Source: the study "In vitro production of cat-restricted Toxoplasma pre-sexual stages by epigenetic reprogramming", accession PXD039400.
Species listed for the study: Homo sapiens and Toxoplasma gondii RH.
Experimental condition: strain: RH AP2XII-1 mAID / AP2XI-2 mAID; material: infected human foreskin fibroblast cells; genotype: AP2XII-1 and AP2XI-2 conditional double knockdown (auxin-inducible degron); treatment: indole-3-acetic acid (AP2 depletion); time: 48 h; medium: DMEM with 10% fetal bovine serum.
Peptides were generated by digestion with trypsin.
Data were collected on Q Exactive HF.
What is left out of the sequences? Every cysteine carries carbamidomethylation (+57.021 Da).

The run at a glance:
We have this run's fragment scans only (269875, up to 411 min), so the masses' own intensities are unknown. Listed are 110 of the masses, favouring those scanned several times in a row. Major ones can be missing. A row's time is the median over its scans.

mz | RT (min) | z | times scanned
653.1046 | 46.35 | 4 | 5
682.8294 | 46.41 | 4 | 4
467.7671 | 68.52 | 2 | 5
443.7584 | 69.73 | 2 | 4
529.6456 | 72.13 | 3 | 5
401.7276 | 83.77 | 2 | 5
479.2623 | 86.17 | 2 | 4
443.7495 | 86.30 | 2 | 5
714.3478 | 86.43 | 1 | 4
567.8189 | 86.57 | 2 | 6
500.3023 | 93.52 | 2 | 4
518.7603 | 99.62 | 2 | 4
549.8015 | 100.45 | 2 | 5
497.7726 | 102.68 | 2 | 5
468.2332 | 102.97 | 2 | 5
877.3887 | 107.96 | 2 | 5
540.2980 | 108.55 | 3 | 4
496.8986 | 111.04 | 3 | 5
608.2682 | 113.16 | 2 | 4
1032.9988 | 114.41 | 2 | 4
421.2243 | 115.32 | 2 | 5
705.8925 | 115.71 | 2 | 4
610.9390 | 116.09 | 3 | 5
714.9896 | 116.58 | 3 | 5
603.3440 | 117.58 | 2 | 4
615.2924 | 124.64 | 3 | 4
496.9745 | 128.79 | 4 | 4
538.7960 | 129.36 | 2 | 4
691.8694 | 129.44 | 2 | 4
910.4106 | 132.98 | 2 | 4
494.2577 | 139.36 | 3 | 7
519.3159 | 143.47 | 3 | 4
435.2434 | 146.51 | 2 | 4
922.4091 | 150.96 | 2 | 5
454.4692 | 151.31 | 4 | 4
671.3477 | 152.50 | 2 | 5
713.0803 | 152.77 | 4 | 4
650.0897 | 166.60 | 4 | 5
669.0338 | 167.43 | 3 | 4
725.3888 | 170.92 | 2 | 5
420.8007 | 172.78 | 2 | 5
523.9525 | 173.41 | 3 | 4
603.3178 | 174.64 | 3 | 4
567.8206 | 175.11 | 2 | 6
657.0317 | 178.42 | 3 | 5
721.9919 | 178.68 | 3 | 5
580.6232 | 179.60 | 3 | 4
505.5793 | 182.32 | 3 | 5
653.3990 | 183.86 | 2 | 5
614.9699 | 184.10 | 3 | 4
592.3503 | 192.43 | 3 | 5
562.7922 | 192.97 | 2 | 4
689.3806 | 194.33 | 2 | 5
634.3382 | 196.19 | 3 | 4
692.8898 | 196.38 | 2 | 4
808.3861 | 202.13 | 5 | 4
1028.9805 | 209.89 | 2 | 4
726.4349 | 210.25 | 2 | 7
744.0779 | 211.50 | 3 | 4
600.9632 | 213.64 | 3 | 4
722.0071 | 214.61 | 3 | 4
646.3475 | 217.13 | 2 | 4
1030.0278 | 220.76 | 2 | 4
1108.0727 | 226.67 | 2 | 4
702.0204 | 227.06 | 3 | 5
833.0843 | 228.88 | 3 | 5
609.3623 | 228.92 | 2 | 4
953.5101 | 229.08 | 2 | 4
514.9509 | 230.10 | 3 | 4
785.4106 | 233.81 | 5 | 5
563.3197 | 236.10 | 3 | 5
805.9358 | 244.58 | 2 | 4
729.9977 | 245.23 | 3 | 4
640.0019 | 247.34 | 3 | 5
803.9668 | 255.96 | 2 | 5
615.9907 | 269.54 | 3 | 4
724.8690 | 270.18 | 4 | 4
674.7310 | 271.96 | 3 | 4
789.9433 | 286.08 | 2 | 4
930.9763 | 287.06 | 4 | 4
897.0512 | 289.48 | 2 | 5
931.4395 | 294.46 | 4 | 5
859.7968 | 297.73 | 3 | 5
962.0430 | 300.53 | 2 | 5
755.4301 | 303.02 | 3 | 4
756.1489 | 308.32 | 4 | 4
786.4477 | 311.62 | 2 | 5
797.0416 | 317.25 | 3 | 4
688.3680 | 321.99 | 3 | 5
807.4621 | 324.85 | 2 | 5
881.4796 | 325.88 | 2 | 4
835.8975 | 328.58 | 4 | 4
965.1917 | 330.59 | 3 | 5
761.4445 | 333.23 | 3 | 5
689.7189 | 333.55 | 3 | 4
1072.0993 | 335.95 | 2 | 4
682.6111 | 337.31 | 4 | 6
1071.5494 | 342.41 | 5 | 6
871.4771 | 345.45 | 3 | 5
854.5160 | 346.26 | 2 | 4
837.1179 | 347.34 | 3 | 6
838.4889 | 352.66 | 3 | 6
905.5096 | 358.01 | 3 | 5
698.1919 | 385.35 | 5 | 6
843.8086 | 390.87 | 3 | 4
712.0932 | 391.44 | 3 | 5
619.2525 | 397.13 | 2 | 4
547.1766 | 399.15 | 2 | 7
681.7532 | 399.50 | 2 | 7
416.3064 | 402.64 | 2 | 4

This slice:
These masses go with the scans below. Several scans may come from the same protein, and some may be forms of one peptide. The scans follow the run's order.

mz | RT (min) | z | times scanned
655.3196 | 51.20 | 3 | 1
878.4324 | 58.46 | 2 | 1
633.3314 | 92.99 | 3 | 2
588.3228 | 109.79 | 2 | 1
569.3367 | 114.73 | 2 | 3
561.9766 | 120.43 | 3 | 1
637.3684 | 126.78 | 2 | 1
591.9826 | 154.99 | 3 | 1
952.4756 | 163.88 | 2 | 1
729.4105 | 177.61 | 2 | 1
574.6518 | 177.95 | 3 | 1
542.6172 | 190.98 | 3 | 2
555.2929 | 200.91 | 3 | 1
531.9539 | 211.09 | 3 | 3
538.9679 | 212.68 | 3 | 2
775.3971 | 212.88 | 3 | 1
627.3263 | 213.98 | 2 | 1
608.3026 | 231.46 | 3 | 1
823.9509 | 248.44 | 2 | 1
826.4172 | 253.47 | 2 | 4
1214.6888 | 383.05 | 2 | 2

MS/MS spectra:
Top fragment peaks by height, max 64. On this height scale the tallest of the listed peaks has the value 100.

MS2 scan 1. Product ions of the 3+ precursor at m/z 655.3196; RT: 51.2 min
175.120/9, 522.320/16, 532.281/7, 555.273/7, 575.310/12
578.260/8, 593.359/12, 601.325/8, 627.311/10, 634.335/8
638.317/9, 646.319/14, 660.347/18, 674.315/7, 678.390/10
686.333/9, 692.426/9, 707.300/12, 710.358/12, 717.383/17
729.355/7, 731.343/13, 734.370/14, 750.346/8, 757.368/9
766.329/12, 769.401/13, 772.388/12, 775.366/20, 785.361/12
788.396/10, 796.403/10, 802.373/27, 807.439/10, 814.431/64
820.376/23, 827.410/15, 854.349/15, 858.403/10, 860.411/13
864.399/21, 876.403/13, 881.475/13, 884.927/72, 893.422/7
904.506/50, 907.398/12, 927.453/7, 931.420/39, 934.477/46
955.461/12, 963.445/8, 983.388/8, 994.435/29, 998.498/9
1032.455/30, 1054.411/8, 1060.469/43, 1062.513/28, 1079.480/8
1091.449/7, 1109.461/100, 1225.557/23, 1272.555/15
Putative peptide: TREETNAEEPDVAPLHR
Reliability: almost certain
Other contenders: n/a
From: Homeodomain-like domain protein (TGRH88_077150, A0A7J6K371, Toxoplasma gondii)
Explained peaks:
m/z 175.120: y1
m/z 522.320: y4
m/z 593.359: y5
m/z 692.426: y6
m/z 731.343: b6
m/z 785.361: b7-NH3
m/z 802.373: b7
m/z 807.439: y7
m/z 904.506: y8
m/z 931.420: b8
m/z 1060.469: b9
m/z 1272.555: b11

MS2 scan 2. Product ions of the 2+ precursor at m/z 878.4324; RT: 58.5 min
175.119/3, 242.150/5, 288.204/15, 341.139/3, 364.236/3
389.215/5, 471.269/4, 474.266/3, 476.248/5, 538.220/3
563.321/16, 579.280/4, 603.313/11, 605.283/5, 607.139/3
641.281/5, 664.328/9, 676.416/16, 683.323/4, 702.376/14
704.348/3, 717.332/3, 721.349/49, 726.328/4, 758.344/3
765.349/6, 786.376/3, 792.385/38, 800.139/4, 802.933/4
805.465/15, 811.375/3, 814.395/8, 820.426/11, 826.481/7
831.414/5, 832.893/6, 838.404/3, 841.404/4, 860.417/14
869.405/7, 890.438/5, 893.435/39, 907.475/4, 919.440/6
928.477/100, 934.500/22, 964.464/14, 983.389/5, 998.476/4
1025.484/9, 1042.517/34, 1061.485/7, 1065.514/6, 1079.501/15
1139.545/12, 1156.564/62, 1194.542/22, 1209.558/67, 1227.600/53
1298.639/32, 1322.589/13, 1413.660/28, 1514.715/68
Putative peptide: LQTDAANNPEVEADIR
Reliability: almost certain
Other contenders: n/a
From: Homeodomain-like domain protein (TGRH88_077150, A0A7J6K371, Toxoplasma gondii)
Explained peaks:
m/z 175.119: y1
m/z 242.150: b2
m/z 288.204: y2
m/z 474.266: y4
m/z 603.313: y5
m/z 641.281: PEVEAD internal
m/z 702.376: y6
m/z 814.395: y7-NH3
m/z 831.414: y7
m/z 928.477: y8
m/z 1025.484: y9-NH3
m/z 1042.517: y9
m/z 1139.545: y10-NH3
m/z 1156.564: y10
m/z 1227.600: y11
m/z 1298.639: y12
m/z 1413.660: y13
m/z 1514.715: y14

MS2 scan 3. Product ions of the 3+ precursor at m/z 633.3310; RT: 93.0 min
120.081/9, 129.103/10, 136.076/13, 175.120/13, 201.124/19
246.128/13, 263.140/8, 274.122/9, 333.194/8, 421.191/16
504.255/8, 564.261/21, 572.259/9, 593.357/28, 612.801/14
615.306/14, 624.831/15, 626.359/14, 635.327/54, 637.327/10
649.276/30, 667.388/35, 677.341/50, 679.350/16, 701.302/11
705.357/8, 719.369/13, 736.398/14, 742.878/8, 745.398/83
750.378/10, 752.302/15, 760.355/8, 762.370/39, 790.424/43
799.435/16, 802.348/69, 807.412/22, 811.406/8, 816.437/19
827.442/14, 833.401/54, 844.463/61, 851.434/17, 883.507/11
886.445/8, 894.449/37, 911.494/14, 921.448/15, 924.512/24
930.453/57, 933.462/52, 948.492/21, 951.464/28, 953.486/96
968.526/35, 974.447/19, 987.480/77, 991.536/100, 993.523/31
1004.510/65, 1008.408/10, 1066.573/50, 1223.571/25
Putative peptide: KRPGLDPFGPALSEEER
Reliability: highly likely
Other contenders: n/a
From: Homeodomain-like domain protein (TGRH88_077150, A0A7J6K371, Toxoplasma gondii)
Explained peaks:
m/z 120.081: immonium F
m/z 175.120: y1
m/z 649.276: y5
m/z 667.388: b6
m/z 762.370: y6
m/z 833.401: y7
m/z 911.494: b8
m/z 930.453: y8
m/z 968.526: b9
m/z 987.480: y9

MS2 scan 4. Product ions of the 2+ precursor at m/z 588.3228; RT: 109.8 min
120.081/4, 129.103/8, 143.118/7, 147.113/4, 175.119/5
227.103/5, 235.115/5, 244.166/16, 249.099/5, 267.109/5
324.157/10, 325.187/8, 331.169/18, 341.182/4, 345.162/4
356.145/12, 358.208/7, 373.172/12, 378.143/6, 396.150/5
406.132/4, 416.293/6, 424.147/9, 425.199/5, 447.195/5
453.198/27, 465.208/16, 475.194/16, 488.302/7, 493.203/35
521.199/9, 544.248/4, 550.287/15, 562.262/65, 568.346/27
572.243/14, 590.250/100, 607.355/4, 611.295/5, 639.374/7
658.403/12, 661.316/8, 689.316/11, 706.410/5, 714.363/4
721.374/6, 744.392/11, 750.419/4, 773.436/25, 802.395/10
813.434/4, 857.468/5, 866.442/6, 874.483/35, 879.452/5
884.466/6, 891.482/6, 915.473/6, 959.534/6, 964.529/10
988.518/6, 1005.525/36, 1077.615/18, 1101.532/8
Putative peptide: AVMTN[Deamidated]GLLEVK
Reliability: almost certain
Other contenders: n/a
From: Heat shock protein (BN1205_022700, A0A125YY58, Toxoplasma gondii)
Explained peaks:
m/z 129.103: y1-H2O
m/z 143.118: a2
m/z 147.113: y1
m/z 488.302: y4
m/z 658.403: y6
m/z 773.436: y7
m/z 857.468: y8-NH3
m/z 874.483: y8
m/z 988.518: y9-NH3
m/z 1005.525: y9

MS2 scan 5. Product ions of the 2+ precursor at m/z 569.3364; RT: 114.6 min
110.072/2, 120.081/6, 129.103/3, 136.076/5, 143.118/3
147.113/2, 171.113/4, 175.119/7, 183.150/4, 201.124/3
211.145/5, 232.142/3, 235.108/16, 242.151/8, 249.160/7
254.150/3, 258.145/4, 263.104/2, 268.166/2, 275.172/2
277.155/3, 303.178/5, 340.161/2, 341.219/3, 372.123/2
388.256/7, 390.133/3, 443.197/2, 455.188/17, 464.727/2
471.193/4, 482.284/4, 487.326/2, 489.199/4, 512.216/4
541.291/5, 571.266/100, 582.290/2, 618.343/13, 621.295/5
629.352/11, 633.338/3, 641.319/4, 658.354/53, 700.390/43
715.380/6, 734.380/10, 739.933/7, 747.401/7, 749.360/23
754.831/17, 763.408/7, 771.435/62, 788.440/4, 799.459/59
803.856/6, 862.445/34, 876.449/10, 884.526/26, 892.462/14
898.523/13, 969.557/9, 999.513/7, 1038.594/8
Putative peptide: VGPLLSPLEGR
Reliability: almost certain
Other contenders: n/a
From: Homeodomain-like domain protein (TGRH88_077150, A0A7J6K371, Toxoplasma gondii)
Explained peaks:
m/z 129.103: a2
m/z 175.119: y1
m/z 232.142: y2
m/z 254.150: b3
m/z 268.166: GPL internal
m/z 277.155: y5-H2O++
m/z 482.284: y9-H2O++
m/z 641.319: y6-NH3
m/z 658.354: y6
m/z 771.435: y7
m/z 884.526: y8
m/z 1038.594: y10

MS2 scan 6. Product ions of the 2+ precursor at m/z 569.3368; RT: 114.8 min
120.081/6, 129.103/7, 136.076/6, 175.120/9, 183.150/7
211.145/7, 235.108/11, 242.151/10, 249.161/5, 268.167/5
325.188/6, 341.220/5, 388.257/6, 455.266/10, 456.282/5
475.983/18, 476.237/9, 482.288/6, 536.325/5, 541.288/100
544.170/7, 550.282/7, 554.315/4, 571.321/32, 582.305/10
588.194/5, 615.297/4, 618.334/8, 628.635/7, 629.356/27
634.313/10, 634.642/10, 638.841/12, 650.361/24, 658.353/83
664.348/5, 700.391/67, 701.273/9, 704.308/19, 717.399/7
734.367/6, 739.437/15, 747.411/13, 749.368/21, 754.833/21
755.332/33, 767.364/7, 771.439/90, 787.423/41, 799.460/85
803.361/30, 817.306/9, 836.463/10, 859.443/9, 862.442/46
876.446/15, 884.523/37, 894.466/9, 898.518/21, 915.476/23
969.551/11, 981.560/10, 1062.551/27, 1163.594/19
Same precursor as scan 5 and at about the same time. The peaks in common include that scan's y1, y6, y7 and y8.
Putative peptide: VGPLLSPLEGR
Reliability: almost certain
Other contenders: n/a
From: Homeodomain-like domain protein (TGRH88_077150, A0A7J6K371, Toxoplasma gondii)
Explained peaks:
m/z 129.103: a2
m/z 175.120: y1
m/z 268.167: GPL internal
m/z 482.288: y9-H2O++
m/z 571.321: y5
m/z 658.353: y6
m/z 771.439: y7
m/z 884.523: y8

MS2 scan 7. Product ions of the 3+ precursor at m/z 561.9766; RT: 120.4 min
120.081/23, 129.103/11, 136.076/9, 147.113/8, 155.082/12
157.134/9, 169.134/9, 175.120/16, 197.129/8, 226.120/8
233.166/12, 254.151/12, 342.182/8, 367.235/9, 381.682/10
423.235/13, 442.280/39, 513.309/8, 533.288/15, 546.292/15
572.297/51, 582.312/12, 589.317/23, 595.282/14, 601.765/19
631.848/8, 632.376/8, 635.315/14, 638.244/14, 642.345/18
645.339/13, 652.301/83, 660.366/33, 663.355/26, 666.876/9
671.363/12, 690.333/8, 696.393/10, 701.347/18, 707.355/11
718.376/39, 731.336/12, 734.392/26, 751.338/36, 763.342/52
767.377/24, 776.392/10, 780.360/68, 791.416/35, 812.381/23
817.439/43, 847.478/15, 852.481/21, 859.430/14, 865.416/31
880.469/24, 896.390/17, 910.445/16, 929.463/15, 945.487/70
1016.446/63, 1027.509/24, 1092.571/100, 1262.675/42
Putative peptide: GPAPVGLFGAVQEDAKK
Reliability: almost certain
Other contenders: n/a
From: Homeodomain-like domain protein (TGRH88_077150, A0A7J6K371, Toxoplasma gondii)
Explained peaks:
m/z 120.081: immonium F
m/z 129.103: y1-H2O
m/z 147.113: y1
m/z 155.082: b2
m/z 226.120: b3
m/z 254.151: PVG internal
m/z 367.235: PVGL internal
m/z 631.848: y12++
m/z 701.347: y6-NH3
m/z 718.376: y6
m/z 817.439: y7
m/z 1092.571: y10
m/z 1262.675: y12

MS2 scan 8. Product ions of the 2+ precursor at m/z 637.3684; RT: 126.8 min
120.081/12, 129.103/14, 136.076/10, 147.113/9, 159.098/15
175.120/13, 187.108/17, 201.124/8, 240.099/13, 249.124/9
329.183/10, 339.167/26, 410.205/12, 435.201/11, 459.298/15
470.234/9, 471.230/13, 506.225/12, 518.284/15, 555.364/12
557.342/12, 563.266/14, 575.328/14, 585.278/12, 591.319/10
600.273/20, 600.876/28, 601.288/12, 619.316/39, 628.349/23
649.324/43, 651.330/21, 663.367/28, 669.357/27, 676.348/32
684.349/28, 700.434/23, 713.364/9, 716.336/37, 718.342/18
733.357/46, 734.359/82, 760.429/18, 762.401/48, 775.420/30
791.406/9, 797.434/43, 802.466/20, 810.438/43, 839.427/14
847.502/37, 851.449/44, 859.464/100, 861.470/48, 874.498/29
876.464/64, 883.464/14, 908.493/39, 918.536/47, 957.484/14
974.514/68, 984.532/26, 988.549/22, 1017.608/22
Putative peptide: QQVAFQLLQAK
Reliability: almost certain
Other contenders: n/a
From: Putative IMP4 family U3 small nucleolar ribonucleoprotein (snoRNP) (BN1205_000750, B6KHS8, Toxoplasma gondii)
Explained peaks:
m/z 120.081: immonium F
m/z 129.103: y1-H2O
m/z 147.113: y1
m/z 201.124: y2-NH3
m/z 240.099: b2-NH3
m/z 329.183: y3-NH3
m/z 339.167: b3-NH3
m/z 410.205: b4-NH3
m/z 459.298: y4
m/z 684.349: b6-H2O
m/z 700.434: y6
m/z 797.434: b7-H2O
m/z 847.502: y7
m/z 918.536: y8
m/z 1017.608: y9

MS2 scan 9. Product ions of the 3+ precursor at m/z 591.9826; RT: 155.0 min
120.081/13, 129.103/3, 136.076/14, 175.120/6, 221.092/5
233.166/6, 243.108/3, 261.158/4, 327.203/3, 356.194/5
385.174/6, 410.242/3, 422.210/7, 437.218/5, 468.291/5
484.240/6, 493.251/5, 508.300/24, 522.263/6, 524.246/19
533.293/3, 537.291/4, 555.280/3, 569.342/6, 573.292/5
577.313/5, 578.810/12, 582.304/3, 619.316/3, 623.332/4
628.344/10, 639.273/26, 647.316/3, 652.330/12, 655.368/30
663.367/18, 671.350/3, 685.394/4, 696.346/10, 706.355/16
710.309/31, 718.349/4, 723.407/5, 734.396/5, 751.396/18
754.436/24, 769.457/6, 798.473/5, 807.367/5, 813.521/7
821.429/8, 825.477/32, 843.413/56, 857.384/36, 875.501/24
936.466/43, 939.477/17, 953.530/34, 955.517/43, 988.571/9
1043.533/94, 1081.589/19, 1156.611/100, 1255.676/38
Putative peptide: YGANLVLSIHERPTGF
Reliability: highly likely
Other contenders: n/a
From: Heat shock protein (BN1205_022700, A0A125YY58, Toxoplasma gondii)
Explained peaks:
m/z 120.081: immonium F
m/z 136.076: immonium Y
m/z 221.092: b2
m/z 243.108: GAN internal
m/z 327.203: NLV internal
m/z 356.194: GANL internal
m/z 422.210: y7++
m/z 522.263: y9++
m/z 577.313: y5
m/z 578.810: y10++
m/z 628.344: y11++
m/z 706.355: y6
m/z 843.413: y7
m/z 939.477: y8-NH3
m/z 1043.533: y9
m/z 1156.611: y10
m/z 1255.676: y11

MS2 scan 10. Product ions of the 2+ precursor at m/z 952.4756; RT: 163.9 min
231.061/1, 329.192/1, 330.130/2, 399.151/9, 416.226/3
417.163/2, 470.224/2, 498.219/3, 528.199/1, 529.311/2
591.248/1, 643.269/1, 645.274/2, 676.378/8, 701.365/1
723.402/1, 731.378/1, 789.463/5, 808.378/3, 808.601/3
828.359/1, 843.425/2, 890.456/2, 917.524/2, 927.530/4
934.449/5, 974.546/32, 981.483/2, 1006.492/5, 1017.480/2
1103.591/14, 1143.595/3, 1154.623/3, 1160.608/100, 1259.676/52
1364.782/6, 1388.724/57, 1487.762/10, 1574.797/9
Putative peptide: DDVSVEVGEGQLFISGPR
Reliability: almost certain
Other contenders: n/a
From: Heat shock protein (BN1205_022700, A0A125YY58, Toxoplasma gondii)
Explained peaks:
m/z 231.061: b2
m/z 329.192: y3
m/z 330.130: b3
m/z 399.151: b4-H2O
m/z 416.226: y4
m/z 417.163: b4
m/z 498.219: b5-H2O
m/z 529.311: y5
m/z 645.274: b6
m/z 676.378: y6
m/z 789.463: y7
m/z 917.524: y8
m/z 974.546: y9
m/z 1103.591: y10
m/z 1143.595: y11-NH3
m/z 1160.608: y11
m/z 1259.676: y12
m/z 1388.724: y13

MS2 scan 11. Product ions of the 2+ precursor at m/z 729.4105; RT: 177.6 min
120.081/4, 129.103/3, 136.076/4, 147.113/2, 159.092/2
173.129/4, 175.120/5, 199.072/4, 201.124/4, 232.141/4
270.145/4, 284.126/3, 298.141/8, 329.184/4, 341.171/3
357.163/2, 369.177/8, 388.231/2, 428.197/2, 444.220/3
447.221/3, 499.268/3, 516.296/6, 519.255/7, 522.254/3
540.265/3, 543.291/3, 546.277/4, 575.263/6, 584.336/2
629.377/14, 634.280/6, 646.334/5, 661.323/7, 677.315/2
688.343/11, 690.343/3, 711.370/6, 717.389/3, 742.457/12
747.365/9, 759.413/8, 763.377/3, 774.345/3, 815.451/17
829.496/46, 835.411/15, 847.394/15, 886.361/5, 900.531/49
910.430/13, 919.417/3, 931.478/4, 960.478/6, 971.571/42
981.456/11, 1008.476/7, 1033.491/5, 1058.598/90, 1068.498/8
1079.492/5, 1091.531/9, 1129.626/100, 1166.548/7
Putative peptide: SLQASAASLLQAAAR
Reliability: almost certain
Other contenders: n/a
From: Homeodomain-like domain protein (TGRH88_077150, A0A7J6K371, Toxoplasma gondii)
Explained peaks:
m/z 173.129: a2
m/z 175.120: y1
m/z 201.124: b2
m/z 329.184: b3
m/z 388.231: y4
m/z 499.268: y5-NH3
m/z 516.296: y5
m/z 629.377: y6
m/z 742.457: y7
m/z 829.496: y8
m/z 900.531: y9
m/z 971.571: y10
m/z 1058.598: y11
m/z 1129.626: y12

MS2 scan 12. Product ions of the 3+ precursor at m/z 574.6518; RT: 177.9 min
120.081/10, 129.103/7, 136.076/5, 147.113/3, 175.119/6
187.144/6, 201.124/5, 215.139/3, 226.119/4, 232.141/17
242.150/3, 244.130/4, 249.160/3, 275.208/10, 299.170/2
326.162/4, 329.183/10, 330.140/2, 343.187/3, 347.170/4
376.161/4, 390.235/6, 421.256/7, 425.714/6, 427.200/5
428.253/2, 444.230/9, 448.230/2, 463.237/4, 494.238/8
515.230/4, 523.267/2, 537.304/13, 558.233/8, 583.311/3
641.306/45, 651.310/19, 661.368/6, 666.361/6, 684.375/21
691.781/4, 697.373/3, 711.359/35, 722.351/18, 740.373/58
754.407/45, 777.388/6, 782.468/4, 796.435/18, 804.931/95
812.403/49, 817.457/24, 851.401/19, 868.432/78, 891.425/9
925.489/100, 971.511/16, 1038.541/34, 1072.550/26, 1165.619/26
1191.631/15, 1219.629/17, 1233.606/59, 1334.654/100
Putative peptide: ITWRPGVDIFFDKK
Reliability: almost certain
Other contenders: n/a
From: Heat shock protein (BN1205_022700, A0A125YY58, Toxoplasma gondii)
Explained peaks:
m/z 120.081: immonium F
m/z 129.103: y1-H2O
m/z 147.113: y1
m/z 187.144: a2
m/z 215.139: b2
m/z 275.208: y2
m/z 390.235: y3
m/z 448.230: y7-NH3++
m/z 537.304: y4
m/z 583.311: y10++
m/z 661.368: y11++
m/z 666.361: y5-H2O
m/z 684.375: y5
m/z 754.407: y12++
m/z 804.931: y13++
m/z 925.489: b8
m/z 1165.619: y10

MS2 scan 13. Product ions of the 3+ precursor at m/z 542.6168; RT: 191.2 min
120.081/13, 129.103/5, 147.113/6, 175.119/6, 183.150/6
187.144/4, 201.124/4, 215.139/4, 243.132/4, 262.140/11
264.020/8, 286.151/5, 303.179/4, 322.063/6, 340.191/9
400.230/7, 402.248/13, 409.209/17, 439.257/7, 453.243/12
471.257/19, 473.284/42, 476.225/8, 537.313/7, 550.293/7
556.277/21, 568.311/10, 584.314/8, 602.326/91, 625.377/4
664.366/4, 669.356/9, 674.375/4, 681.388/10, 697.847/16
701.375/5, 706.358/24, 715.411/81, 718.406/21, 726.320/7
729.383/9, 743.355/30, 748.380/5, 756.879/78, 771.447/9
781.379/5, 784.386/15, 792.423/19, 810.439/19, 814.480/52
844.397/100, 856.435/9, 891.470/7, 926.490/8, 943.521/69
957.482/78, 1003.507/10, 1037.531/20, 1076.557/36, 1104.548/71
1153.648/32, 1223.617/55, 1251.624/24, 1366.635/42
Relative to scan 12, this peptide measures about 96.10 Da lighter. Recurring here: scan 12's b2 and y1. Shifted by that mass, divided by the ion's charge: that scan's y12++ to 706.358 (y11++ here), y13++ to 756.879 (y12++ here).
Putative peptide: ITW[Dioxidation]RPGVDIFFDK
Reliability: highly likely
Other contenders: n/a
From: Heat shock protein (BN1205_022700, A0A125YY58, Toxoplasma gondii)
Explained peaks:
m/z 120.081: immonium F
m/z 129.103: y1-H2O
m/z 147.113: y1
m/z 187.144: a2
m/z 215.139: b2
m/z 262.140: y2
m/z 286.151: b4-H2O++
m/z 409.209: y3
m/z 476.225: TW[Dioxidation]R internal
m/z 556.277: y4
m/z 669.356: y5
m/z 697.847: y11-NH3++
m/z 706.358: y11++
m/z 756.879: y12++
m/z 784.386: y6
m/z 957.482: b8
m/z 1037.531: y9

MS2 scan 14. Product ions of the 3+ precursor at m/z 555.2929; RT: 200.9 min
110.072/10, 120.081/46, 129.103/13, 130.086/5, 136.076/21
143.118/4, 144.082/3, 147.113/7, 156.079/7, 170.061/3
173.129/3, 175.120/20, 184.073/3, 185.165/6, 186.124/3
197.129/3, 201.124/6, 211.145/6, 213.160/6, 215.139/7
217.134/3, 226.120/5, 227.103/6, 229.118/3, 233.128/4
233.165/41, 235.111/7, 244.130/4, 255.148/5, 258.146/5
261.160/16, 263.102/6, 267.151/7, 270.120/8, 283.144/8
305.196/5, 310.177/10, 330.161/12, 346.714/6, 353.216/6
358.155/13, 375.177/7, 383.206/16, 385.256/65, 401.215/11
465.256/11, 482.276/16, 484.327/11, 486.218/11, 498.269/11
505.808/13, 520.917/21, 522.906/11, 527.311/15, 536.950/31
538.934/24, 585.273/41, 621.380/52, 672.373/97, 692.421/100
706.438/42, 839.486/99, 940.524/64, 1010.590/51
Putative peptide: LFFDSNTFAHVPLR
Reliability: almost certain
Other contenders: n/a
From: Homeodomain-like domain protein (TGRH88_077150, A0A7J6K371, Toxoplasma gondii)
Explained peaks:
m/z 110.072: immonium H
m/z 120.081: immonium F
m/z 175.120: y1
m/z 197.129: VP internal
m/z 211.145: PL internal
m/z 233.165: a2
m/z 261.160: b2
m/z 263.102: FD internal
m/z 346.714: y6++
m/z 385.256: y3
m/z 484.327: y4
m/z 621.380: y5
m/z 692.421: y6
m/z 839.486: y7
m/z 940.524: y8

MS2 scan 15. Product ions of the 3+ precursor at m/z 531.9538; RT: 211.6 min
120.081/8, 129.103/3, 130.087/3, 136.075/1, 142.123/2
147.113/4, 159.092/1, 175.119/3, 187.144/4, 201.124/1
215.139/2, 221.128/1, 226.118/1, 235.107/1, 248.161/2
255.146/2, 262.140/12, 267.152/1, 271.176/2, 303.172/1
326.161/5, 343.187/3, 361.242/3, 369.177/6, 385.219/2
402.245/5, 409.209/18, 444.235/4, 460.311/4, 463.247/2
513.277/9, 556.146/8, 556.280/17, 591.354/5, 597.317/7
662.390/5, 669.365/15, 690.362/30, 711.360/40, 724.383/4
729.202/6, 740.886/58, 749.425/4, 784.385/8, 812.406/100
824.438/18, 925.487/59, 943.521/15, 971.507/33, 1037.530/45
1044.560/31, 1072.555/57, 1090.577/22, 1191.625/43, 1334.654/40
Against scan 13, the neutral mass is about 31.99 Da lighter. Recurring here: that scan's b2, y1, y2, y3, y4, y5, y6 and y9. Moved by the same mass, divided by the ion's charge: scan 13's b8 to 925.487, y11++ to 690.362, y12++ to 740.886.
Putative peptide: ITWRPGVDIFFDK
Reliability: almost certain
Other contenders: n/a
From: Heat shock protein (BN1205_022700, A0A125YY58, Toxoplasma gondii)
Explained peaks:
m/z 120.081: immonium F
m/z 129.103: y1-H2O
m/z 130.087: y1-NH3
m/z 147.113: y1
m/z 159.092: immonium W
m/z 187.144: a2
m/z 215.139: b2
m/z 262.140: y2
m/z 369.177: PGVD internal
m/z 409.209: y3
m/z 444.235: TWR internal
m/z 463.247: b8++
m/z 556.280: y4
m/z 597.317: y10++
m/z 669.365: y5
m/z 690.362: y11++
m/z 724.383: b12++
m/z 740.886: y12++
m/z 784.385: y6
m/z 925.487: b8
m/z 1037.530: y9

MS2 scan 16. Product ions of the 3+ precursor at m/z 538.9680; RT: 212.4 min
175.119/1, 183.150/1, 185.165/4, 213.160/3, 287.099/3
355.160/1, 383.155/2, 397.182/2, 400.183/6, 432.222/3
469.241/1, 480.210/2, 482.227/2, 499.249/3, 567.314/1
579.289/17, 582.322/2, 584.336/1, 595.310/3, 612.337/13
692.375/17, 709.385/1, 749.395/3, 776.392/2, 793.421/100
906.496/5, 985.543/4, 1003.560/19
Putative peptide: EGLRVGPLLSPLEGR with a sodium ion in place of a proton (+21.982 Da); the site is not settled
Reliability: about even
Other contenders: n/a
From: Homeodomain-like domain protein (TGRH88_077150, A0A7J6K371, Toxoplasma gondii), if the peptide is right
Explained peaks:
m/z 175.119: y1
m/z 595.310: b6-NH3
m/z 612.337: b6
m/z 692.375: b13++
m/z 776.392: y7-NH3
m/z 793.421: y7
m/z 906.496: y8
m/z 985.543: y9-H2O
m/z 1003.560: y9

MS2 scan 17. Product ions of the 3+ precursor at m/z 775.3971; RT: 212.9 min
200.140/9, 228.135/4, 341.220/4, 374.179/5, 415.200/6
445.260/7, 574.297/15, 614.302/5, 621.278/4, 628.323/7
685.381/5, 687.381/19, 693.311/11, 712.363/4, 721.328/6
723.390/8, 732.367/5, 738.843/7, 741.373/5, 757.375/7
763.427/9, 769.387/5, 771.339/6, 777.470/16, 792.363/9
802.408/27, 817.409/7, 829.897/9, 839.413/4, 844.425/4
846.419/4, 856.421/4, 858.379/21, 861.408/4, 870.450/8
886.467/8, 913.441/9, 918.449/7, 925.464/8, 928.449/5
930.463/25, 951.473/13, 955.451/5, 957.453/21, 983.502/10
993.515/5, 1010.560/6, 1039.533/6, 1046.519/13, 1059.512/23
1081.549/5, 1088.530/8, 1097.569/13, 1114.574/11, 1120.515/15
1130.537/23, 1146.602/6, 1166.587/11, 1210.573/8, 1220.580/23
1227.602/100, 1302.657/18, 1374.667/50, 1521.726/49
Putative peptide: NLLEPVHFFPAEQDLEAQAR
Reliability: almost certain
Other contenders: n/a
From: Homeodomain-like domain protein (TGRH88_077150, A0A7J6K371, Toxoplasma gondii)
Explained peaks:
m/z 200.140: a2
m/z 228.135: b2
m/z 341.220: b3
m/z 445.260: y4
m/z 574.297: y5
m/z 614.302: y11++
m/z 628.323: PVHFF internal
m/z 687.381: y6
m/z 769.387: prec-H2O+++
m/z 802.408: y7
m/z 829.897: y14++
m/z 913.441: y8-NH3
m/z 930.463: y8
m/z 1059.512: y9
m/z 1097.569: b9
m/z 1130.537: y10
m/z 1210.573: y11-NH3
m/z 1227.602: y11
m/z 1374.667: y12
m/z 1521.726: y13

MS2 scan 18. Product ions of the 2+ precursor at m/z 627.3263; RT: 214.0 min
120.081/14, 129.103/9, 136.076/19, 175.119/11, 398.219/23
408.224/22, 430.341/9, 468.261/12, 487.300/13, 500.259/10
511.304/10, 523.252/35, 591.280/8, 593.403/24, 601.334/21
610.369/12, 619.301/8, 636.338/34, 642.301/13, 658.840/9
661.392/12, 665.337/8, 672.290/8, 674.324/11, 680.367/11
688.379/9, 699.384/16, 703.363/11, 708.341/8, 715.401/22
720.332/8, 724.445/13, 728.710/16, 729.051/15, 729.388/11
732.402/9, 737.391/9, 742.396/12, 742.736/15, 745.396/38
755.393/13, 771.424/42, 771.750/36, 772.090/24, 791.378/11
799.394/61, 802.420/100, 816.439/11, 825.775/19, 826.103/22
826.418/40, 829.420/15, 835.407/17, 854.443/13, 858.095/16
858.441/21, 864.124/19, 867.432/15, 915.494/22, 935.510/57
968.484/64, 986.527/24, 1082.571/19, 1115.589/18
Putative peptide: unknown
Seems to contain ions of: IFHIVENDLYIDFGGK (3+, m/z 627.33): b3 398.219, y4 408.224, b4 511.304, y5 523.252, b5 610.369, y6 636.338, y7 799.394, b8 968.484

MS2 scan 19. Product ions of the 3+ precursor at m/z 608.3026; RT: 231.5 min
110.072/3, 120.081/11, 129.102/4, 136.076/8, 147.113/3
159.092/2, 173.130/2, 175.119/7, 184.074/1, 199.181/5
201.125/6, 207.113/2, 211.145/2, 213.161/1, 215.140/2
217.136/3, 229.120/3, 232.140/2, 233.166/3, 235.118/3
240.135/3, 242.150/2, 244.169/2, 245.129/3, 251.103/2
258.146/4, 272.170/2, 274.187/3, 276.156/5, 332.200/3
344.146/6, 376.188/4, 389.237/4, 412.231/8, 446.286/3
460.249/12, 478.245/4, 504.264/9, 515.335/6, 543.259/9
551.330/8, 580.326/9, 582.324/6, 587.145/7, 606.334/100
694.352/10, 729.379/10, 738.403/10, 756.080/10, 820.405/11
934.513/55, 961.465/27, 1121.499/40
Putative peptide: unidentified

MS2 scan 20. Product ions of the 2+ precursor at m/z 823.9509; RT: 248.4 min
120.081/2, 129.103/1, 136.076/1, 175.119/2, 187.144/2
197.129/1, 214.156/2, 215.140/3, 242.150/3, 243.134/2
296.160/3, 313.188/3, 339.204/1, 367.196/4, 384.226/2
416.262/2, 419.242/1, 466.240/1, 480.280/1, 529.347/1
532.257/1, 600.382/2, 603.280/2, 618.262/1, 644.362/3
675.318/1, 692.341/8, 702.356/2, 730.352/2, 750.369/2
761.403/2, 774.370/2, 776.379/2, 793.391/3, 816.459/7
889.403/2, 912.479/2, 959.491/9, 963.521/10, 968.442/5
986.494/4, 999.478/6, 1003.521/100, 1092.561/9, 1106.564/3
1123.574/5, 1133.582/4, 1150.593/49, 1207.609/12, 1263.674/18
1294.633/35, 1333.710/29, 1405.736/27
Putative peptide: QLAALFPLTPEFSGR
Reliability: almost certain
Other contenders: n/a
From: Putative IMP4 family U3 small nucleolar ribonucleoprotein (snoRNP) (BN1205_000750, B6KHS8, Toxoplasma gondii)
Explained peaks:
m/z 120.081: immonium F
m/z 175.119: y1
m/z 187.144: LT-CO internal
m/z 197.129: LT-H2O internal
m/z 214.156: a2
m/z 215.140: LT internal
m/z 242.150: b2
m/z 296.160: b3-NH3
m/z 313.188: b3
m/z 367.196: b4-NH3
m/z 384.226: b4
m/z 466.240: y4
m/z 480.280: b5-NH3
m/z 675.318: y6-NH3
m/z 692.341: y6
m/z 793.391: y7
m/z 986.494: y9-NH3
m/z 1003.521: y9
m/z 1150.593: y10
m/z 1263.674: y11
m/z 1405.736: y13

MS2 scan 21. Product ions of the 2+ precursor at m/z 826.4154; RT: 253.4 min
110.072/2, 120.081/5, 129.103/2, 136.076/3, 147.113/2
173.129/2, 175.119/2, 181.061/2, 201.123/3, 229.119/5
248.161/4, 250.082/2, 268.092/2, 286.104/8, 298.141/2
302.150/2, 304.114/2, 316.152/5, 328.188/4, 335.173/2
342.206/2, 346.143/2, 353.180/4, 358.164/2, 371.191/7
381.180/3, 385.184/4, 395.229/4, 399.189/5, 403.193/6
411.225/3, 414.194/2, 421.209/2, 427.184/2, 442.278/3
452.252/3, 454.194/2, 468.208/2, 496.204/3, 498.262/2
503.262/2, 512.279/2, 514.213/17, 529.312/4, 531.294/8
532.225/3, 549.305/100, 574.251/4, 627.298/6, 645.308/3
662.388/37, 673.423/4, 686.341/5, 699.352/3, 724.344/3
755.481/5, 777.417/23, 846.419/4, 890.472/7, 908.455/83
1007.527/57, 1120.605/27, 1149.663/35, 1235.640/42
Putative peptide: ESSIDLVMDLPGFTK
Reliability: almost certain
Other contenders: n/a
From: Heat shock protein (BN1205_022700, A0A125YY58, Toxoplasma gondii)
Explained peaks:
m/z 120.081: immonium F
m/z 129.103: y1-H2O
m/z 147.113: y1
m/z 173.129: SI-CO internal
m/z 201.123: SI internal
m/z 229.119: ID internal
m/z 248.161: y2
m/z 286.104: b3-H2O
m/z 298.141: SID-H2O internal
m/z 302.150: PGF internal
m/z 304.114: b3
m/z 316.152: SID internal
m/z 328.188: DLV internal
m/z 346.143: VMD internal
m/z 395.229: y3
m/z 399.189: b4-H2O
m/z 452.252: y4
m/z 514.213: b5-H2O
m/z 531.294: y5-H2O
m/z 532.225: b5
m/z 549.305: y5
m/z 627.298: b6-H2O
m/z 645.308: b6
m/z 662.388: y6
m/z 777.417: y7
m/z 908.455: y8
m/z 1007.527: y9
m/z 1120.605: y10
m/z 1235.640: y11

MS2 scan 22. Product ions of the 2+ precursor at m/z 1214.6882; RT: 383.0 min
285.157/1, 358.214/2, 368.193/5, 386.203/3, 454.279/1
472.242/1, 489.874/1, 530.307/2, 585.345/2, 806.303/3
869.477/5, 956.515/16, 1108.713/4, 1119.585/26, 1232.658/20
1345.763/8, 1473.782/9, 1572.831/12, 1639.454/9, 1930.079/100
Putative peptide: GLNTIPLFVQLLYSPIENIQR
Reliability: almost certain
Other contenders: n/a
From: Catenin beta-1 (CTNNB1, P35222, Homo sapiens)
Explained peaks:
m/z 285.157: b3
m/z 358.214: PLF internal
m/z 368.193: b4-H2O
m/z 386.203: b4
m/z 530.307: y4
m/z 869.477: y7
m/z 956.515: y8
m/z 1119.585: y9
m/z 1232.658: y10
m/z 1345.763: y11
m/z 1473.782: y12
m/z 1930.079: y16

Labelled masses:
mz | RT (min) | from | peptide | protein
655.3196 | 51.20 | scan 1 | TREETNAEEPDVAPLHR | Homeodomain-like domain protein (A0A7J6K371)
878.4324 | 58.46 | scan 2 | LQTDAANNPEVEADIR | Homeodomain-like domain protein (A0A7J6K371)
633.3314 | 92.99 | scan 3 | KRPGLDPFGPALSEEER | Homeodomain-like domain protein (A0A7J6K371)
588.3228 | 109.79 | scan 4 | AVMTN[Deamidated]GLLEVK | Heat shock protein (A0A125YY58)
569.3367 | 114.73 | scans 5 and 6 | VGPLLSPLEGR | Homeodomain-like domain protein (A0A7J6K371)
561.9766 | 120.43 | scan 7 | GPAPVGLFGAVQEDAKK | Homeodomain-like domain protein (A0A7J6K371)
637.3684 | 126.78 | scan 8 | QQVAFQLLQAK | Putative IMP4 family U3 small nucleolar ribonucleoprotein (snoRNP) (B6KHS8)
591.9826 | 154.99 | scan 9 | YGANLVLSIHERPTGF | Heat shock protein (A0A125YY58)
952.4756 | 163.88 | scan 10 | DDVSVEVGEGQLFISGPR | Heat shock protein (A0A125YY58)
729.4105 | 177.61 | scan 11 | SLQASAASLLQAAAR | Homeodomain-like domain protein (A0A7J6K371)
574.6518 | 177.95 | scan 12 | ITWRPGVDIFFDKK | Heat shock protein (A0A125YY58)
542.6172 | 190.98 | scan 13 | ITW[Dioxidation]RPGVDIFFDK | Heat shock protein (A0A125YY58)
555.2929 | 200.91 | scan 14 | LFFDSNTFAHVPLR | Homeodomain-like domain protein (A0A7J6K371)
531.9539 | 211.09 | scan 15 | ITWRPGVDIFFDK | Heat shock protein (A0A125YY58)
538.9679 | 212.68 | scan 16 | EGLRVGPLLSPLEGR with a sodium ion in place of a proton (+21.982 Da) (unlocalised) (only a guess) | Homeodomain-like domain protein (A0A7J6K371), if the peptide is right
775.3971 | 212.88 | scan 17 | NLLEPVHFFPAEQDLEAQAR | Homeodomain-like domain protein (A0A7J6K371)
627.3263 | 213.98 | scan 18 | no label | -
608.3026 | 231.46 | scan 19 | no label | -
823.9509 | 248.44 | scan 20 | QLAALFPLTPEFSGR | Putative IMP4 family U3 small nucleolar ribonucleoprotein (snoRNP) (B6KHS8)
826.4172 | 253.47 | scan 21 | ESSIDLVMDLPGFTK | Heat shock protein (A0A125YY58)
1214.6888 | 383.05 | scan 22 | GLNTIPLFVQLLYSPIENIQR | CTNNB1

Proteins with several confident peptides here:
- Scans 1, 2, 3, 5, 6, 7, 11, 14 and 17: 8 peptides of Homeodomain-like domain protein (TGRH88_077150, A0A7J6K371, Toxoplasma gondii). These scans cover residues 779-793, 867-877, 882-898, 1016-1032, 1044-1057, 1370-1389, 1442-1458 and 1506-1521 of its 1856 residues. Scan 16 may belong here too.
- Scans 4, 9, 10, 12, 13, 15 and 21: 6 peptides of Heat shock protein (BN1205_022700, A0A125YY58, Toxoplasma gondii). These scans cover residues 59-105, 114-129 and 147-157 of its 185 residues.
- Scans 8 and 20: 2 peptides of Putative IMP4 family U3 small nucleolar ribonucleoprotein (snoRNP) (BN1205_000750, B6KHS8, Toxoplasma gondii). These scans cover residues 108-118 and 303-317 of its 389 residues.